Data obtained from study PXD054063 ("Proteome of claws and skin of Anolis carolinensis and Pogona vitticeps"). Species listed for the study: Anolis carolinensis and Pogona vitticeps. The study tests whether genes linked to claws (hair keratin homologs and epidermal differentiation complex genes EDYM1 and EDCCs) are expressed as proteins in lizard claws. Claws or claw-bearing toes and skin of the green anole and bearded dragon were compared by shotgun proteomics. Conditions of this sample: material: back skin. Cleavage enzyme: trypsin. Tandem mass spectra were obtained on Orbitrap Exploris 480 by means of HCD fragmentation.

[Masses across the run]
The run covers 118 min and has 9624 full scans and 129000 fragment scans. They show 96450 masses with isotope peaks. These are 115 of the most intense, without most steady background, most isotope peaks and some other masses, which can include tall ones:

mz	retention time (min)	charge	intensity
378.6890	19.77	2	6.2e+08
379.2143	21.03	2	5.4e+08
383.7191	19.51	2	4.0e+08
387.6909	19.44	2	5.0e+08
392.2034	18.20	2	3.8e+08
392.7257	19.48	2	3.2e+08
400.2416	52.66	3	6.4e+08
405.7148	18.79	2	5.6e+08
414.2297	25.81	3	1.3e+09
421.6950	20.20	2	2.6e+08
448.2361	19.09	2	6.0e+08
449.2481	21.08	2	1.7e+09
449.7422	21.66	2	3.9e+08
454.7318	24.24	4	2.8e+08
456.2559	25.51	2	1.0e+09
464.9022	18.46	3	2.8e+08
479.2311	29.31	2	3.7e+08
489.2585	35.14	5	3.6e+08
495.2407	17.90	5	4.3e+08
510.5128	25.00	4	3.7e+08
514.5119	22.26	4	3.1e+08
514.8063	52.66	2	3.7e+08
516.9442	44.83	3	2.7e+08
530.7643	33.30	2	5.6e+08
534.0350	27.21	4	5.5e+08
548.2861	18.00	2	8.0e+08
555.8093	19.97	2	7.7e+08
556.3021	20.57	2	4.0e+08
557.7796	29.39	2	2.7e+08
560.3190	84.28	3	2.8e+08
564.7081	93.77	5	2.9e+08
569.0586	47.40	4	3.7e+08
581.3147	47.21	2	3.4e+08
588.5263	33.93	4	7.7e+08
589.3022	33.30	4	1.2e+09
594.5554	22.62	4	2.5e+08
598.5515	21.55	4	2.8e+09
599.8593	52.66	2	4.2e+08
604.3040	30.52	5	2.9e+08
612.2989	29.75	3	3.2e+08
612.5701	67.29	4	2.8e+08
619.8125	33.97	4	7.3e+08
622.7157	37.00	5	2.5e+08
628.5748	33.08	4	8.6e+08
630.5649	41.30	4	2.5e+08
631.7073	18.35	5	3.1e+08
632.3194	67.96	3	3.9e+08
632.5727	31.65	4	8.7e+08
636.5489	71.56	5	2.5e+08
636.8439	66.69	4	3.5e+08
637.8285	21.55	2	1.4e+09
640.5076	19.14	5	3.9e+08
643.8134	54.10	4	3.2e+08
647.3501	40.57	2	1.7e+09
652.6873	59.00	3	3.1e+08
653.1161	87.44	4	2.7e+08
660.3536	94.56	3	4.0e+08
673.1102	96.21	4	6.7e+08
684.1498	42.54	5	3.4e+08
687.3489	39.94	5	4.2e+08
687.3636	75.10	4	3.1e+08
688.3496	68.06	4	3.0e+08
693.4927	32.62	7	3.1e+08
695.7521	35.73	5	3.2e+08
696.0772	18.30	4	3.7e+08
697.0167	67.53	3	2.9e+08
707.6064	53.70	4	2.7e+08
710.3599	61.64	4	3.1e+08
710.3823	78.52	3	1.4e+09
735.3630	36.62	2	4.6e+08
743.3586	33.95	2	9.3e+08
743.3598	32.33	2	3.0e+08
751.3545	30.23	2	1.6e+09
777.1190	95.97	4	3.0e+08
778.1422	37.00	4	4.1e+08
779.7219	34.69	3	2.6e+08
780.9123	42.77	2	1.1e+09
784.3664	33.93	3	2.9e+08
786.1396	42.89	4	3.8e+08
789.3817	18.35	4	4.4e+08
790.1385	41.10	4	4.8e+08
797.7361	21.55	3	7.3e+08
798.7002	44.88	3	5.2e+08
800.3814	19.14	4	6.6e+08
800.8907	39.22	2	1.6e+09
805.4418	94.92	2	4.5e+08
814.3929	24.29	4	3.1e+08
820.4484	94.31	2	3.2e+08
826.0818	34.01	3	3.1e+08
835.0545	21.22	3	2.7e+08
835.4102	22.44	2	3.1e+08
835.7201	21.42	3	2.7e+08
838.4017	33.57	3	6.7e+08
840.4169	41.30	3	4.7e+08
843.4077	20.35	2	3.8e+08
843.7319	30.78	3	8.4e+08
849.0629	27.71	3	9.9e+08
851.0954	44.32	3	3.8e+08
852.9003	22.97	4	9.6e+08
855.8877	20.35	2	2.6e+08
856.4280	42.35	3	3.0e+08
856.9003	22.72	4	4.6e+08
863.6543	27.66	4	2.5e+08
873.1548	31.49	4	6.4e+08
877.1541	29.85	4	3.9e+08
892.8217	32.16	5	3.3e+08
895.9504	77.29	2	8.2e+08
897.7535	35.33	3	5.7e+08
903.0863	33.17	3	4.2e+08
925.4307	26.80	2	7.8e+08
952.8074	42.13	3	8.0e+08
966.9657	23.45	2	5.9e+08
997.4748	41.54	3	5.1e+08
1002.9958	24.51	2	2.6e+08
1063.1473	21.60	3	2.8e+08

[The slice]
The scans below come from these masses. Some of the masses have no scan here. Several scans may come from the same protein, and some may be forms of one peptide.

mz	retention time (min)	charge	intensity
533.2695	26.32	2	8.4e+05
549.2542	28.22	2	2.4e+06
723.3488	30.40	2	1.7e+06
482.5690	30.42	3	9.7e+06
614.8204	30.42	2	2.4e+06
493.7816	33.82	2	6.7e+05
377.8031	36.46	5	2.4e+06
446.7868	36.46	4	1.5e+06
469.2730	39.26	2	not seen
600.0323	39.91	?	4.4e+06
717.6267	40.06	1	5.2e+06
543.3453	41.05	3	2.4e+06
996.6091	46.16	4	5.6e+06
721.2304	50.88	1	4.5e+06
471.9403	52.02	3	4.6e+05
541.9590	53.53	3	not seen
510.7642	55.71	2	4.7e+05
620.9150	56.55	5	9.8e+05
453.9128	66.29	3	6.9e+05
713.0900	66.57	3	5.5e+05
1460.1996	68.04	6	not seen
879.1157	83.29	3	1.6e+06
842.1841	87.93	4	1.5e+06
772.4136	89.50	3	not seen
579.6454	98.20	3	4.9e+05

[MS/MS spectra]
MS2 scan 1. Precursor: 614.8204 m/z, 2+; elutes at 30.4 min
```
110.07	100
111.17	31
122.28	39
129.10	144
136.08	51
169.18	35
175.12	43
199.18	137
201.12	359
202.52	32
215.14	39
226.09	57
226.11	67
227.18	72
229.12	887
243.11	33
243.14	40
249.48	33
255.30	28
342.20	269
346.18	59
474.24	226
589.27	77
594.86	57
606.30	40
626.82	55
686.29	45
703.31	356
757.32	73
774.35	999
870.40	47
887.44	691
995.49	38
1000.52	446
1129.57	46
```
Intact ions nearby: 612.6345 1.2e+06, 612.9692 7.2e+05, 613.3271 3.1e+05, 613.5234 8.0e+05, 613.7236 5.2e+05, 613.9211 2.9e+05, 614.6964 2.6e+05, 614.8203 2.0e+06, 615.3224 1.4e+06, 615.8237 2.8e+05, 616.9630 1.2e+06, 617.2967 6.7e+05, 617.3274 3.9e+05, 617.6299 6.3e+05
What each peak is:
774.35	y7
229.12	b2
887.44	y8
1000.52	y9
201.12	a2
703.31	y6
342.20	b3
474.24	y4
199.18	int(II-28)
589.27	y5
757.32	y7-17
227.18	int(II)
346.18	y3
1129.57	y10
686.29	y6-17
175.12	y1
606.30	parent-17(2+)
Proposed sequence: VEIIANDQGNR (99%)

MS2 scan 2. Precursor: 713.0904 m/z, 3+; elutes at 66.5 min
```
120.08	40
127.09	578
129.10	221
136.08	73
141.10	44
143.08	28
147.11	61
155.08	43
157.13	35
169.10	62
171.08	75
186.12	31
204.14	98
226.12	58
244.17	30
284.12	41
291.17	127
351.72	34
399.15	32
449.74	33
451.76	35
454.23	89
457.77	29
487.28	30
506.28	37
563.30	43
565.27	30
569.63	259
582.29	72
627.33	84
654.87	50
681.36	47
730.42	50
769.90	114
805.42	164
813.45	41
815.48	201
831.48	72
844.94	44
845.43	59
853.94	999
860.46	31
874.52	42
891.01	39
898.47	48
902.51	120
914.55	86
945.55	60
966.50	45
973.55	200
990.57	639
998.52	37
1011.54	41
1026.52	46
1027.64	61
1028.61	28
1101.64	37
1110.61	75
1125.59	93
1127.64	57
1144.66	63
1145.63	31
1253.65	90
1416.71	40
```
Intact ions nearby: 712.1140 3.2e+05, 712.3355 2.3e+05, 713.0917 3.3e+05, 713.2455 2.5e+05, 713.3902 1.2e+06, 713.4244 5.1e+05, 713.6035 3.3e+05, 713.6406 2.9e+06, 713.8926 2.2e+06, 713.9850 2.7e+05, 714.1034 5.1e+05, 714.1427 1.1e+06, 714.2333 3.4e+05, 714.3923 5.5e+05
What each peak is:
129.10	y1-18
815.48	y8
914.55	y9
1110.61	b10
1027.64	y10
147.11	y1
898.47	b8
1011.54	b9
891.01	b17(2+)
506.28	b9(2+)
449.74	b8(2+)
244.17	y2
457.77	y9(2+)
Proposed sequence: LDKGQINEIVLVGGSTRIPK (90%)

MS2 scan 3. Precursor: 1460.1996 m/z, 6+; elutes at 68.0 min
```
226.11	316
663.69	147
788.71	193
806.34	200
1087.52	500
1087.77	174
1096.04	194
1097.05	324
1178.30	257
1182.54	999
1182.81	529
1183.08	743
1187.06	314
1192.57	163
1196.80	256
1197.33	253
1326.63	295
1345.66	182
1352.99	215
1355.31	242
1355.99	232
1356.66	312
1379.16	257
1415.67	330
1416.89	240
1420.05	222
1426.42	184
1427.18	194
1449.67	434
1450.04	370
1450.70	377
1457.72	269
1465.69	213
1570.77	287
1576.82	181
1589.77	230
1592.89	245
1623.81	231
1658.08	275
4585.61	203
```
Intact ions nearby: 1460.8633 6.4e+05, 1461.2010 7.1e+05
What each peak is: -
Proposed sequence: unknown

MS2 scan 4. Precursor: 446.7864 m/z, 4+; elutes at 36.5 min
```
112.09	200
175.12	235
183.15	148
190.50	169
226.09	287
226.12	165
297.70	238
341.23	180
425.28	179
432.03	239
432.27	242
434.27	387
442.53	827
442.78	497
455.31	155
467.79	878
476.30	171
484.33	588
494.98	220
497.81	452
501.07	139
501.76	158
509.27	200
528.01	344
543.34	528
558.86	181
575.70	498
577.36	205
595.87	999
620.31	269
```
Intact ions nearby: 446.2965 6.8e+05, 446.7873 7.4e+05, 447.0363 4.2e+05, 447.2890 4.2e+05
What each peak is:
595.87	y11(2+)
467.79	b9(2+)
442.53	parent-17(4+)
484.33	y4
543.34	y15(3+)
442.78	parent-17(4+) isotope
497.81	y9(2+)
434.27	b12(3+)
297.70	b5(2+)
175.12	y1
577.36	b5-17
112.09	imm(R-17)
341.23	b3
Proposed sequence: RIAPRPVSGPIRPIVR (90%)

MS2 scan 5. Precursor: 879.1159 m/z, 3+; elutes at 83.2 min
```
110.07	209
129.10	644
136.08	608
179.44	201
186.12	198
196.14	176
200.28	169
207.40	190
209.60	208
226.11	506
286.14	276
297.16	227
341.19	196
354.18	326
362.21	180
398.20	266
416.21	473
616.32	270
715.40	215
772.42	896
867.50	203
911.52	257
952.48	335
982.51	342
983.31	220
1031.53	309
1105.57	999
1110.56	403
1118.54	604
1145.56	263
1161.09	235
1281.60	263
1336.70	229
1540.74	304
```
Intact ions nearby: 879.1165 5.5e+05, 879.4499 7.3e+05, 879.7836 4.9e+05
What each peak is:
772.42	y7
129.10	y1-18
136.08	imm(Y)
1118.54	y10
416.21	b4
1110.56	y21(2+)
982.51	b10
1031.53	y9
1540.74	y14
616.32	y5
398.20	b4-18
1281.60	y11
1161.09	y22(2+)
1336.70	b14-18
297.16	b3-18
715.40	y6
110.07	imm(H)
867.50	b9
186.12	y2-18
341.19	y3
Proposed sequence: (ac)-SGKTPAIGIDLGTTYSC(cam)VGVFQHGK (99%)

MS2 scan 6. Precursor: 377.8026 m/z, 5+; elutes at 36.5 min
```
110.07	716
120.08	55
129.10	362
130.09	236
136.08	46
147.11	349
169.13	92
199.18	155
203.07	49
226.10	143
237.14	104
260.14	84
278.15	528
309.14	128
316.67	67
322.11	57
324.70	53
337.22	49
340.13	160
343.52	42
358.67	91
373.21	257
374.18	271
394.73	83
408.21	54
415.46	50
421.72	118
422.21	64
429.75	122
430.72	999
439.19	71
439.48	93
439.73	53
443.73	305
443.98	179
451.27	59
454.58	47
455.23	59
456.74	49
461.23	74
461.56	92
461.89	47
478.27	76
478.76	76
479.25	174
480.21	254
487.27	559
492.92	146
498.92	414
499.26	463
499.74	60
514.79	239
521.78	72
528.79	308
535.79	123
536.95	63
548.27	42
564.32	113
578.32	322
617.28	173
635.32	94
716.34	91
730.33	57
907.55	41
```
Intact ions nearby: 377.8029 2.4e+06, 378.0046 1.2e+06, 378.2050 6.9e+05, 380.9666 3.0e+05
What each peak is:
110.07	imm(H)
487.27	b8(2+)
278.15	y2
129.10	y1-18
147.11	y1
480.21	y4
130.09	y1-17
617.28	y5
340.13	int(HSD)
199.18	a2
309.14	y5(2+)
535.79	b9(2+)
429.75	b7(2+)
635.32	int(PVVHSD)
716.34	y6
358.67	y6(2+)
260.14	y2-18
439.19	int(VHSD)
322.11	int(HSD-18)
120.08	imm(F)
408.21	y7(2+)
456.74	y8(2+)
Proposed sequence: LIGRRFDDPVVHSDMK (99%)

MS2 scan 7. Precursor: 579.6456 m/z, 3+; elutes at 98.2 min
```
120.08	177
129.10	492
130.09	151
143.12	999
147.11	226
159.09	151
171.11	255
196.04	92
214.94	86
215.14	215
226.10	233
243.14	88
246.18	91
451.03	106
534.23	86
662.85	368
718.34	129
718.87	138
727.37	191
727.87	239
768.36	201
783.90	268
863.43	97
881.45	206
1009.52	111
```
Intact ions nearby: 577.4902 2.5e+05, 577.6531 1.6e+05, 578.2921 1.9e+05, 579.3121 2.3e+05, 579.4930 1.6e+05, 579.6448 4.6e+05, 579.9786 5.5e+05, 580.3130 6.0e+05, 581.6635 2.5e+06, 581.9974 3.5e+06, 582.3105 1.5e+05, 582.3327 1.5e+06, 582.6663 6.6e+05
What each peak is:
143.12	a2
129.10	y1-18
662.85	y11(2+)
783.90	y13(2+)
171.11	b2
727.87	y12(2+) isotope
147.11	y1
215.14	int(LE-28)
881.45	y7
768.36	y6
727.37	y12(2+)
120.08	imm(F)
130.09	y1-17
718.87	y12-17(2+)
1009.52	y8
863.43	y7-18
246.18	y2
243.14	int(LE)
Proposed sequence: GLLESEVKLMEDFVK (99%)

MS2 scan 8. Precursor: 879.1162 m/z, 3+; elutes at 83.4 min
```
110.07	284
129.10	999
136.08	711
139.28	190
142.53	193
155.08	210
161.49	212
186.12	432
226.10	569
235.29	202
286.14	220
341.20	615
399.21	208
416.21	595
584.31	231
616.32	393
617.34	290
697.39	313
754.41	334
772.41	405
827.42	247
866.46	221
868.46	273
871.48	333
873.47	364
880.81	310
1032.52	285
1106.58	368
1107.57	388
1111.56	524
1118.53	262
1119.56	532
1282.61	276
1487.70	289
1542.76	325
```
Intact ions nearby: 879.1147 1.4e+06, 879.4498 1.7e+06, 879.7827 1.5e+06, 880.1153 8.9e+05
The same precursor as scan 5 and at about the same time. The peaks in common include scan 5's b4, y3, y5, y7 and y10.
What each peak is:
129.10	y1-18
136.08	imm(Y)
341.20	y3
416.21	b4
186.12	y2-18
772.41	y7
616.32	y5
754.41	b8
871.48	y8
697.39	b7
110.07	imm(H)
1118.53	y10
827.42	y15(2+)
584.31	b6
286.14	int(GID)
Proposed sequence: (ac)-SGKTPAIGIDLGTTYSC(cam)VGVFQHGK (90%)

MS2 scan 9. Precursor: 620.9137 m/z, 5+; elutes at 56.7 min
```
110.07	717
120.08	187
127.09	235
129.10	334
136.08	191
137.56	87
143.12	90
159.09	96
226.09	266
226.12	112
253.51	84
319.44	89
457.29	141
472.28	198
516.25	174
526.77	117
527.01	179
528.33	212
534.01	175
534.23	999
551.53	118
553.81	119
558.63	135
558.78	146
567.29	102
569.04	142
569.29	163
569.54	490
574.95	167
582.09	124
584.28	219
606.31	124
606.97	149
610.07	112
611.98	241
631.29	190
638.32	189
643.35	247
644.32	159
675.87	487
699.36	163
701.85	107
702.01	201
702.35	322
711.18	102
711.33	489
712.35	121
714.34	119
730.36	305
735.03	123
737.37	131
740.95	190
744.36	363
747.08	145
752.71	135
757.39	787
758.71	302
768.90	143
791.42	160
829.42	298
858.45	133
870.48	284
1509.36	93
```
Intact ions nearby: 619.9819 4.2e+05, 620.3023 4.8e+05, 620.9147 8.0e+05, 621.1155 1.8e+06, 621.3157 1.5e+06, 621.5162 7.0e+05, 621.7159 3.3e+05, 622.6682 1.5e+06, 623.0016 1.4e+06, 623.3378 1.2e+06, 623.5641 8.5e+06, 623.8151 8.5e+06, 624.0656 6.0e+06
What each peak is:
534.23	b4
757.39	y7
110.07	imm(H)
711.33	b17(3+)
675.87	y12(2+)
744.36	b18(3+)
129.10	y1-18
730.36	b6
829.42	b7
870.48	y8
643.35	y6
584.28	b14(3+)
528.33	y5
631.29	b5
120.08	imm(F)
768.90	y13(2+)
457.29	y4
558.63	y14(3+)
712.35	y18(3+)
553.81	y10(2+)
714.34	b12(2+)
159.09	imm(W)
Proposed sequence: RFDDPVVHSDMKHWPFHVINDAGRPK (99%)

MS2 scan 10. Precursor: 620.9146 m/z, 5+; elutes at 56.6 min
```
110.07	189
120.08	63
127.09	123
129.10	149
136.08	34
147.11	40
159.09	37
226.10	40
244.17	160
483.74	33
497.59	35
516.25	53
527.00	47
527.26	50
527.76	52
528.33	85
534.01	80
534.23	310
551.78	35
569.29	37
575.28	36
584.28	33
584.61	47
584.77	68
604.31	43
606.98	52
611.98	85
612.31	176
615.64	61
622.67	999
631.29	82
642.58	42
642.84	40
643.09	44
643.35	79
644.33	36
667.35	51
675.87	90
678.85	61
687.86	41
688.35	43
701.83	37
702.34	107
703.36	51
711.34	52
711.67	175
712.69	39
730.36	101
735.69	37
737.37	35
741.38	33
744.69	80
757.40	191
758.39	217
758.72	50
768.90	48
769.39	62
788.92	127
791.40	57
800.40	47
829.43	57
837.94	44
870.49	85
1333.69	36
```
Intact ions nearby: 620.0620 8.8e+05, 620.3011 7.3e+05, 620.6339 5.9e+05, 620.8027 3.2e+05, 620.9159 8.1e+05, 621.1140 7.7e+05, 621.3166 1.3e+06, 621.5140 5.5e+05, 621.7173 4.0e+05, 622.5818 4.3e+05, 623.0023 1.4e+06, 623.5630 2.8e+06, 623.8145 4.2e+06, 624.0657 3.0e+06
Same precursor as scan 9 and at about the same time. Recurring here: that scan's b14(3+), b17(3+), y5, y6, y7, y8, y12(2+) and y13(2+).
What each peak is:
534.23	b4
757.40	y7
110.07	imm(H)
244.17	y2
129.10	y1-18
730.36	b6
675.87	y12(2+)
528.33	y5
870.49	y8
631.29	b5
643.35	y6
584.77	b10(2+)
120.08	imm(F)
829.43	b7
711.34	b17(3+)
527.76	b9(2+) isotope
667.35	y12-17(2+)
527.26	b9(2+)
768.90	y13(2+)
584.61	b14(3+) isotope
147.11	y1
159.09	imm(W)
1333.69	y12-17
483.74	b8(2+)
584.28	b14(3+)
Proposed sequence: RFDDPVVHSDMKHWPFHVINDAGRPK (99%)

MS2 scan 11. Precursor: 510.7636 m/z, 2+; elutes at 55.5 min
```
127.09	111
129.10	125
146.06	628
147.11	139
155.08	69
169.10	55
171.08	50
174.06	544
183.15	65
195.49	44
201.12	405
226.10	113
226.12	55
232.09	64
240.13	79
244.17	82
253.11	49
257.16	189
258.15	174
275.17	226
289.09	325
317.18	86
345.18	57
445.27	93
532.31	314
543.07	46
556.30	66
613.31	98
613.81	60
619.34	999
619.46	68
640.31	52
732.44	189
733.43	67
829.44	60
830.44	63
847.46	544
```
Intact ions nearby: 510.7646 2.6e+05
What each peak is:
619.34	y6
146.06	a1
847.46	y8
174.06	b1
201.12	int(LS)
289.09	b2
532.31	y5
275.17	y2
257.16	y2-18
732.44	y7
258.15	y2-17
147.11	y1
129.10	y1-18
445.27	y4
232.09	int(SSG)
830.44	y8-17
829.44	y8-18
345.18	int(LSSG)
Proposed sequence: (ac)-MDLSSGIQK (90%)

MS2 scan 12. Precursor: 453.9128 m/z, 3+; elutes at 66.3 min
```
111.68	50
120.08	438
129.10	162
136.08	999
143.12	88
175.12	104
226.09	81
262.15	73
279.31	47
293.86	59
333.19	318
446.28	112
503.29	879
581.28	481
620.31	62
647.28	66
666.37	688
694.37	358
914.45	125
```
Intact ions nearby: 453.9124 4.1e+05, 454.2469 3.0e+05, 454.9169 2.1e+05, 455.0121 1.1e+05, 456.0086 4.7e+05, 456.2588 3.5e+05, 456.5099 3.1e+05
What each peak is:
136.08	imm(Y)
503.29	y5
666.37	y6
581.28	b4
120.08	imm(F)
694.37	b5
333.19	y3
914.45	b7
446.28	y4
175.12	y1
262.15	y2
Proposed sequence: YRFNLYGIASR (99%)

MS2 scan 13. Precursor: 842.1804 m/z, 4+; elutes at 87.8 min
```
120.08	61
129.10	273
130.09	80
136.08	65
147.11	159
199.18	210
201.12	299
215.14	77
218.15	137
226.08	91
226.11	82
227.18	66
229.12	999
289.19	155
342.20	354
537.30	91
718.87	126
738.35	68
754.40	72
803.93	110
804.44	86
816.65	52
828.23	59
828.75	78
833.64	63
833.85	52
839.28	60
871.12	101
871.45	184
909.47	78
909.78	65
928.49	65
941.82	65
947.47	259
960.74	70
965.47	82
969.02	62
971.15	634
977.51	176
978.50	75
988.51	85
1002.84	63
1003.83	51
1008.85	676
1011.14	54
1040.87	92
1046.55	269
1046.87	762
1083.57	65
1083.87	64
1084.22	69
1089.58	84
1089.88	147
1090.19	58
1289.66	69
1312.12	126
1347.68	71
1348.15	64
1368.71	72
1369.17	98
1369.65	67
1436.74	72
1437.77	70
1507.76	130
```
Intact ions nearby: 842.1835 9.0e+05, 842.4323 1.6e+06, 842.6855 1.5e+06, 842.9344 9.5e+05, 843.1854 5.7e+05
What each peak is:
229.12	b2
1008.85	y28(3+)
971.15	y27(3+)
342.20	b3
201.12	a2
129.10	y1-18
1046.55	y29(3+)
947.47	y26(3+)
199.18	int(II-28)
871.45	y24(3+) isotope
977.51	y18(2+)
147.11	y1
289.19	y3
218.15	y2
1507.76	y14
718.87	y13(2+)
803.93	y15(2+)
871.12	y24(3+)
537.30	y10(2+)
965.47	b18(2+)
130.09	y1-17
909.47	y25(3+)
754.40	y14(2+)
1436.74	y13
1289.66	y12
227.18	int(II)
136.08	imm(Y)
120.08	imm(F)
Proposed sequence: VEIIANDQGNRTTPSYVAFTDTERLIGDAAK (99%)

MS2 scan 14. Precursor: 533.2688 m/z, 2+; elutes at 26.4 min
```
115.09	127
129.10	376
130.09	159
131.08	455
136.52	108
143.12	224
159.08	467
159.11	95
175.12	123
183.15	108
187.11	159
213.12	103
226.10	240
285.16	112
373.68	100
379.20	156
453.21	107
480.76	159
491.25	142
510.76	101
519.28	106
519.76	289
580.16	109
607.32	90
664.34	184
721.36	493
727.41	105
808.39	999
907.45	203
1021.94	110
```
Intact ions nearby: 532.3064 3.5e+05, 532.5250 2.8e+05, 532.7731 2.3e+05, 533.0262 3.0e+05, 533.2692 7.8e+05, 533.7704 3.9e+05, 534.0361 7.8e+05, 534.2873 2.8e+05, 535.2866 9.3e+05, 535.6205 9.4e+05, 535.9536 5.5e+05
What each peak is:
808.39	y8
721.36	y7
159.08	b2
131.08	a2
129.10	y1-18
907.45	y9
664.34	y6
187.11	int(VS)
130.09	y1-17
379.20	y3
159.11	int(VS-28)
607.32	y5
Proposed sequence: SAVSGGVEMTK (99%)

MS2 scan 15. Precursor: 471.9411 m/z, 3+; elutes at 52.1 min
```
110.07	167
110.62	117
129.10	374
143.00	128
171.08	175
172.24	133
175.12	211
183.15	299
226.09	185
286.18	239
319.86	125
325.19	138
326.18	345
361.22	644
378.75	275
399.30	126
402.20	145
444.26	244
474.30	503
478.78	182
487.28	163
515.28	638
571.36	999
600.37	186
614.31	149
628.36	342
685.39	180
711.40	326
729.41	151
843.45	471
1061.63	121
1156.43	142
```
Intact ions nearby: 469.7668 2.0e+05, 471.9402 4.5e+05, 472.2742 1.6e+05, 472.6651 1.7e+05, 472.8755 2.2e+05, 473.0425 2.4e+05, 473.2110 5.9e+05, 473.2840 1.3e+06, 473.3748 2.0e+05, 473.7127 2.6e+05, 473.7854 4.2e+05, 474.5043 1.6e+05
What each peak is:
571.36	y5
361.22	y3
515.28	b4
474.30	y4
843.45	b7
628.36	b5
711.40	b6-18
286.18	y5(2+)
175.12	y1
600.37	a5
729.41	b6
402.20	b3
325.19	int(NPI)
Proposed sequence: NRMIITNPIVSR (99%)

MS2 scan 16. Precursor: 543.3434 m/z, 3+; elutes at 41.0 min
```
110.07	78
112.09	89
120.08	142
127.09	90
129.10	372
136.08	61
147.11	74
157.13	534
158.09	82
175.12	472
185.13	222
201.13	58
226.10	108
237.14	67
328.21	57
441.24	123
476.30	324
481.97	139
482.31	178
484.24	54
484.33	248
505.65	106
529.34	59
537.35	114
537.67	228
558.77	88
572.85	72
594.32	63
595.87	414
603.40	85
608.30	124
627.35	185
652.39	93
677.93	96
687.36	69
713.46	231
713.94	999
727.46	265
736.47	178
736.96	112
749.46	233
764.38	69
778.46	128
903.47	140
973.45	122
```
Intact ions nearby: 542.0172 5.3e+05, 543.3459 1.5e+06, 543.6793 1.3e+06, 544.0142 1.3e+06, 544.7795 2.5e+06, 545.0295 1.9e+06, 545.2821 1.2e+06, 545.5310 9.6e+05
Relative to scan 4, the neutral mass is about 156.11 Da lighter. The peaks in common include scan 4's y1, y4 and y11(2+). Moved by the same mass: that scan's b3 to 185.13 (b2 here).
What each peak is:
713.94	y13-17(2+)
157.13	a2
175.12	y1
595.87	y11(2+)
727.46	b14(2+)
484.33	y4
749.46	y14-17(2+)
537.67	parent-17(3+)
185.13	b2
482.31	y13(3+) isotope
736.47	y6-17
481.97	y13(3+)
778.46	b8
537.35	parent-18(3+)
505.65	y14(3+)
677.93	b13(2+)
112.09	imm(R-17)
158.09	y1-17
572.85	b11(2+)
Proposed sequence: IAPRPVSGPIRPIVR (75%)

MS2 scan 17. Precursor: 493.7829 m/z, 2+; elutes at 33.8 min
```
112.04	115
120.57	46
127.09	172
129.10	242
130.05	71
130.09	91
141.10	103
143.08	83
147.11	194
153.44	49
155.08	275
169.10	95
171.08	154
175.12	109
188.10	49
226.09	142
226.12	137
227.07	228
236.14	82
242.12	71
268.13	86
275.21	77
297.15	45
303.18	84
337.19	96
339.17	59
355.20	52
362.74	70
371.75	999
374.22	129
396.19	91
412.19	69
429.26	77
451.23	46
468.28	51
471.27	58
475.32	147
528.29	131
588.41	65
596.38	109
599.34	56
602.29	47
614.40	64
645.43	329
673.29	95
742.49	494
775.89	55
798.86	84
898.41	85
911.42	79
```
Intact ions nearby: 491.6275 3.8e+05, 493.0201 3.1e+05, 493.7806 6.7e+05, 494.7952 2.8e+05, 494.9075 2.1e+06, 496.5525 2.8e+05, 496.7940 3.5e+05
What each peak is:
371.75	y7(2+)
742.49	y7
645.43	y6
155.08	int(PG)
129.10	y1-18
227.07	b2-18
147.11	y1
127.09	int(PG-28)
475.32	y4
596.38	int(PGLSLK)
130.09	y1-17
275.21	y2
429.26	y8(2+)
130.05	b1
362.74	y7-18(2+)
588.41	y5
355.20	int(PGLS)
468.28	int(PGLSL)
Proposed sequence: (ac)-SDPGLSLKK (99%)

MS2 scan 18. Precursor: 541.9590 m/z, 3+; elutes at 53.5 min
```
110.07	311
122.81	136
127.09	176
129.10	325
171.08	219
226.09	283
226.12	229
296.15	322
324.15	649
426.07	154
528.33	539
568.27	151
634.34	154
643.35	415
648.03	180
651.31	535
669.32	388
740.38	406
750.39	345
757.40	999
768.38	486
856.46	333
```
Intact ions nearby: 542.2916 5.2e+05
What each peak is:
757.40	y7
324.15	b2
528.33	y5
651.31	b5-18
768.38	b6
643.35	y6
740.38	y7-17
669.32	b5
750.39	b6-18
856.46	y8
129.10	y1-18
296.15	a2
110.07	imm(H)
568.27	b4
Proposed sequence: HWPFTVVNDAGRPK (90%)

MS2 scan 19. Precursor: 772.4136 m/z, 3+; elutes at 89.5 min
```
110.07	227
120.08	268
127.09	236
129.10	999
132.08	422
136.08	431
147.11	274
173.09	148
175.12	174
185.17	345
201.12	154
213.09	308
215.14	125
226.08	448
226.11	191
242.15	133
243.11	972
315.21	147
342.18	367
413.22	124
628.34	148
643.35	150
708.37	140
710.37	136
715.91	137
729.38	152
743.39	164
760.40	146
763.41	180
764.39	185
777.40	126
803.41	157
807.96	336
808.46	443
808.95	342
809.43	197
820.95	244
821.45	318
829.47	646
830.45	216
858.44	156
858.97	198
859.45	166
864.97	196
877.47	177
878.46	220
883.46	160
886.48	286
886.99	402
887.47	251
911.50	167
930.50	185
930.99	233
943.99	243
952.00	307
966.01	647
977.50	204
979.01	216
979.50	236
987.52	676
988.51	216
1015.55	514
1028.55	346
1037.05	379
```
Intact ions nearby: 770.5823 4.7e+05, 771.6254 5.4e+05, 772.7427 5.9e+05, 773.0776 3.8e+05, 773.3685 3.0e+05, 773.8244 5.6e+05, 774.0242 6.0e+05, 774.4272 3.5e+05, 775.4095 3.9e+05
What each peak is:
243.11	b2
987.52	y17(2+)
829.47	y14(2+)
226.08	b2-17
886.99	y15(2+) isotope
1037.05	y18(2+)
342.18	b3
1028.55	y18-17(2+)
821.45	y14-17(2+) isotope
952.00	y16(2+)
886.48	y15(2+)
120.08	imm(F)
820.95	y14-17(2+)
979.01	y17-17(2+)
977.50	b17-17(2+)
877.47	y15-18(2+)
175.12	y1
413.22	b4
Proposed sequence: NQVAMNPNNTIFDAK(carb)RLIGR (25%)

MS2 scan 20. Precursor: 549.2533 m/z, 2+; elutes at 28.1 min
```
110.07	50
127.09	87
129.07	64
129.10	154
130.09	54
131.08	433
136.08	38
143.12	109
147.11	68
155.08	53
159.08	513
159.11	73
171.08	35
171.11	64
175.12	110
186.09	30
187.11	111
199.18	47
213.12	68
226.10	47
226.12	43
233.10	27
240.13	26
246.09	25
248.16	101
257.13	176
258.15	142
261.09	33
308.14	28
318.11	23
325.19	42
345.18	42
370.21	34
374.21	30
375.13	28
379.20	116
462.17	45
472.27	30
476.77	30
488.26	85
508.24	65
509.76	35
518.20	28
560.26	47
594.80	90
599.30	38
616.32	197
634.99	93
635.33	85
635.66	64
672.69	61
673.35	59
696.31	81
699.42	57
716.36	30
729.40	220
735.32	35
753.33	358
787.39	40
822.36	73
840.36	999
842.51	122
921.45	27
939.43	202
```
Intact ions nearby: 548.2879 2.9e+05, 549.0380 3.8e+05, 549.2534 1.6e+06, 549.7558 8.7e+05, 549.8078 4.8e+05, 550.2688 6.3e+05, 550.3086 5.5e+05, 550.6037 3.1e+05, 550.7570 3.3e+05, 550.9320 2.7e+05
What each peak is:
840.36	y8
159.08	b2
131.08	a2
753.33	y7
939.43	y9
129.10	y1-18
258.15	b3
379.20	y3
187.11	int(VS)
143.12	int(AV-28)
248.16	y2
696.31	y6
159.11	int(VS-28)
822.36	y8-18
147.11	y1
508.24	y4
171.11	int(AV)
130.09	y1-17
345.18	b4
735.32	y7-18
261.09	int(ME)
375.13	int(GGME)
233.10	int(MT)
240.13	b3-18
246.09	int(GGM)
318.11	int(GME)
Proposed sequence: SAVSGGMEMTK (99%)

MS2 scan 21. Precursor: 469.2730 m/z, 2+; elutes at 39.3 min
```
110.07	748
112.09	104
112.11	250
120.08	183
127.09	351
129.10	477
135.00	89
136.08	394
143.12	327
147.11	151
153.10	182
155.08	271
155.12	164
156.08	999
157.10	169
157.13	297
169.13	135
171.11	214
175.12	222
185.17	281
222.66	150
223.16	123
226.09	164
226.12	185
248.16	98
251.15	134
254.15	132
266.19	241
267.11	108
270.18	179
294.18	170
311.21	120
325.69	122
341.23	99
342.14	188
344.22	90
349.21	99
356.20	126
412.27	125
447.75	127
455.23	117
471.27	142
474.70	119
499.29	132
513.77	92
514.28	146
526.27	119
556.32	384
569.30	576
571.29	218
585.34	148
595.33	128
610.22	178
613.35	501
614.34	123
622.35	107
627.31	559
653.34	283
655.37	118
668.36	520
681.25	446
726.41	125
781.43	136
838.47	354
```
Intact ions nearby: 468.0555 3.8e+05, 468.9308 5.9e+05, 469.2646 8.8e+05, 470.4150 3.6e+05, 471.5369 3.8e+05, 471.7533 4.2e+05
What each peak is:
569.30	y5
668.36	y6
129.10	a2
136.08	imm(Y)
838.47	y8
270.18	b3
157.10	b2
147.11	y1
349.21	y3
248.16	y2
Proposed sequence: VGIVGYTTK (99%)

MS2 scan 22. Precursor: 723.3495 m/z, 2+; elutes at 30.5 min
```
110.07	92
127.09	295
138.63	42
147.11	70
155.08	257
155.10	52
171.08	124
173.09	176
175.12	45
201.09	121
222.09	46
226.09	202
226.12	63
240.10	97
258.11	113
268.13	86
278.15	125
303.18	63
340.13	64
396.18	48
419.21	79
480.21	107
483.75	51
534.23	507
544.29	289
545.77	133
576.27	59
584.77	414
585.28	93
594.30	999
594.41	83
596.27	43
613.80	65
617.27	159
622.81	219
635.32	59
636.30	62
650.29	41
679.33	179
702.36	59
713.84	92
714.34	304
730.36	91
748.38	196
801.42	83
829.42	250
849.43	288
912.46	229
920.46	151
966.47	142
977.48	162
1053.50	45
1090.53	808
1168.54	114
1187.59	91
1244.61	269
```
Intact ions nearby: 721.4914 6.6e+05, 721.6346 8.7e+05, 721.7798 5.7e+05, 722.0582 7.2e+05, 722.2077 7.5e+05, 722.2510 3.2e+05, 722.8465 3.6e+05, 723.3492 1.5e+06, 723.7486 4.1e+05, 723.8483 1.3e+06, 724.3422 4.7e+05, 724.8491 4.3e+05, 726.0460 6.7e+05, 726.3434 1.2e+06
Relative to scan 6, this peptide measures about 439.29 Da lighter. The peaks in common include scan 6's y1, y2, y4 and y5.
What each peak is:
534.23	b4
584.77	b10(2+)
714.34	parent-18(2+)
829.42	b7
912.46	y8
617.27	y5
966.47	b8
278.15	y2
1168.54	b10
480.21	y4
110.07	imm(H)
730.36	b6
801.42	a7
419.21	b3
147.11	y1
340.13	int(HSD)
636.30	y11-18(2+)
635.32	int(PVVHSD)
702.36	a6
483.75	b8(2+)
1053.50	b9
650.29	b11(2+)
Proposed sequence: RFDDPVVHSDMK (99%)

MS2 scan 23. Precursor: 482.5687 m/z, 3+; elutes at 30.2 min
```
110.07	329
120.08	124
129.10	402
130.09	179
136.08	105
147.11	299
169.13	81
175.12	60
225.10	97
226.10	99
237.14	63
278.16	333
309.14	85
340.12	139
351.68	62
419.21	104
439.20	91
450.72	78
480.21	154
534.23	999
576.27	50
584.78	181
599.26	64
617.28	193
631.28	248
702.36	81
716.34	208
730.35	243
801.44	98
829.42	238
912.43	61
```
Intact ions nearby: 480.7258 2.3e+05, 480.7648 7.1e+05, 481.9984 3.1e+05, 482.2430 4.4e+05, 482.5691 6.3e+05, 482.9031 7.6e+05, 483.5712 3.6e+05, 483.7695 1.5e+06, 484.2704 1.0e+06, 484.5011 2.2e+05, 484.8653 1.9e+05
Same neutral mass as scan 22, in a different charge state and at about the same time. Shared peaks include scan 22's b4, b6, b7, b10(2+), y1, y2, y4 and y5.
What each peak is:
534.23	b4
129.10	y1-18
278.16	y2
110.07	imm(H)
147.11	y1
631.28	b5
730.35	b6
829.42	b7
716.34	y6
617.28	y5
584.78	b10(2+)
130.09	y1-17
480.21	y4
340.12	int(HSD)
120.08	imm(F)
419.21	b3
225.10	int(HS)
439.20	int(VHSD)
309.14	y5(2+)
702.36	a6
599.26	y5-18
237.14	int(VH)
576.27	b10-17(2+)
Proposed sequence: RFDDPVVHSDMK (99%)

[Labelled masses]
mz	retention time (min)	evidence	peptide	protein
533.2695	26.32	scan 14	SAVSGGVEMTK	Perilipin (A0A6J0TNK6)
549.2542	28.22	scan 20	SAVSGGMEMTK	Perilipin (A0A6J0TNK6)
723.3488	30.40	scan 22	RFDDPVVHSDMK	Heat shock cognate 71 kDa protein-like (A0A6J0VCT5)
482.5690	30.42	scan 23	RFDDPVVHSDMK	Heat shock cognate 71 kDa protein-like (A0A6J0VCT5)
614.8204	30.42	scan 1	VEIIANDQGNR	Heat shock cognate 71 kDa protein-like (A0A6J0VCT5)
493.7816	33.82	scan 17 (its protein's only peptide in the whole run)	(ac)-SDPGLSLKK	BLMH (rests on one peptide)
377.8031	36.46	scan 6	LIGRRFDDPVVHSDMK	Heat shock cognate 71 kDa protein-like (A0A6J0VCT5)
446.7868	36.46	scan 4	RIAPRPVSGPIRPIVR	RPL13
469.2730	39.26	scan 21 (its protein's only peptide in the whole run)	VGIVGYTTK	NT5E (rests on one peptide)
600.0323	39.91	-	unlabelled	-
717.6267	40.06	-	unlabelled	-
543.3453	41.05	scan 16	IAPRPVSGPIRPIVR (uncertain)	RPL13, if the peptide is right
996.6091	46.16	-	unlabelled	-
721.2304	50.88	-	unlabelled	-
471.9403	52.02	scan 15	NRMIITNPIVSR	LMCD1
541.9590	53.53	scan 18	HWPFTVVNDAGRPK	a variant or close relative of Heat shock cognate 71 kDa protein-like (A0A6J0VCT5)
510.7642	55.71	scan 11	(ac)-MDLSSGIQK	LMCD1
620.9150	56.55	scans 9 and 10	RFDDPVVHSDMKHWPFHVINDAGRPK	Heat shock cognate 71 kDa protein-like (A0A6J0VCT5)
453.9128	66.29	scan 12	YRFNLYGIASR	TNXB
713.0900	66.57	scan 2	LDKGQINEIVLVGGSTRIPK	a variant or close relative of Heat shock cognate 71 kDa protein-like (A0A6J0VCT5)
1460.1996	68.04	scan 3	unlabelled	-
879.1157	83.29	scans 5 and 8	(ac)-SGKTPAIGIDLGTTYSC(cam)VGVFQHGK	a variant or close relative of Heat shock cognate 71 kDa protein-like (A0A6J0VCT5)
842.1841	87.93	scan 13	VEIIANDQGNRTTPSYVAFTDTERLIGDAAK	Heat shock cognate 71 kDa protein-like (A0A6J0VCT5)
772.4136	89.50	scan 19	NQVAMNPNNTIFDAK(carb)RLIGR (only a guess)	a variant or close relative of Heat shock cognate 71 kDa protein-like (A0A6J0VCT5), if the peptide is right
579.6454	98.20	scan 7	GLLESEVKLMEDFVK	LMCD1

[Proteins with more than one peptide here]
- Scans 1, 2, 5, 6, 8, 9, 10, 13, 18, 22 and 23: 8 peptides of Heat shock cognate 71 kDa protein-like (LOC110089618, A0A6J0VCT5) or of its close relatives. Scan 19 may belong here too.
- Scans 7, 11 and 15: 3 peptides of LIM and cysteine-rich domains protein 1 isoform X1 (LMCD1, A0A6J0TF00). These scans cover residues 1-9, 92-103 and 168-182 of its 360 residues.
- Scans 14 and 20: 2 peptides of Perilipin (LOC110079272, A0A6J0TNK6). These scans cover residues 146-167 of its 481 residues.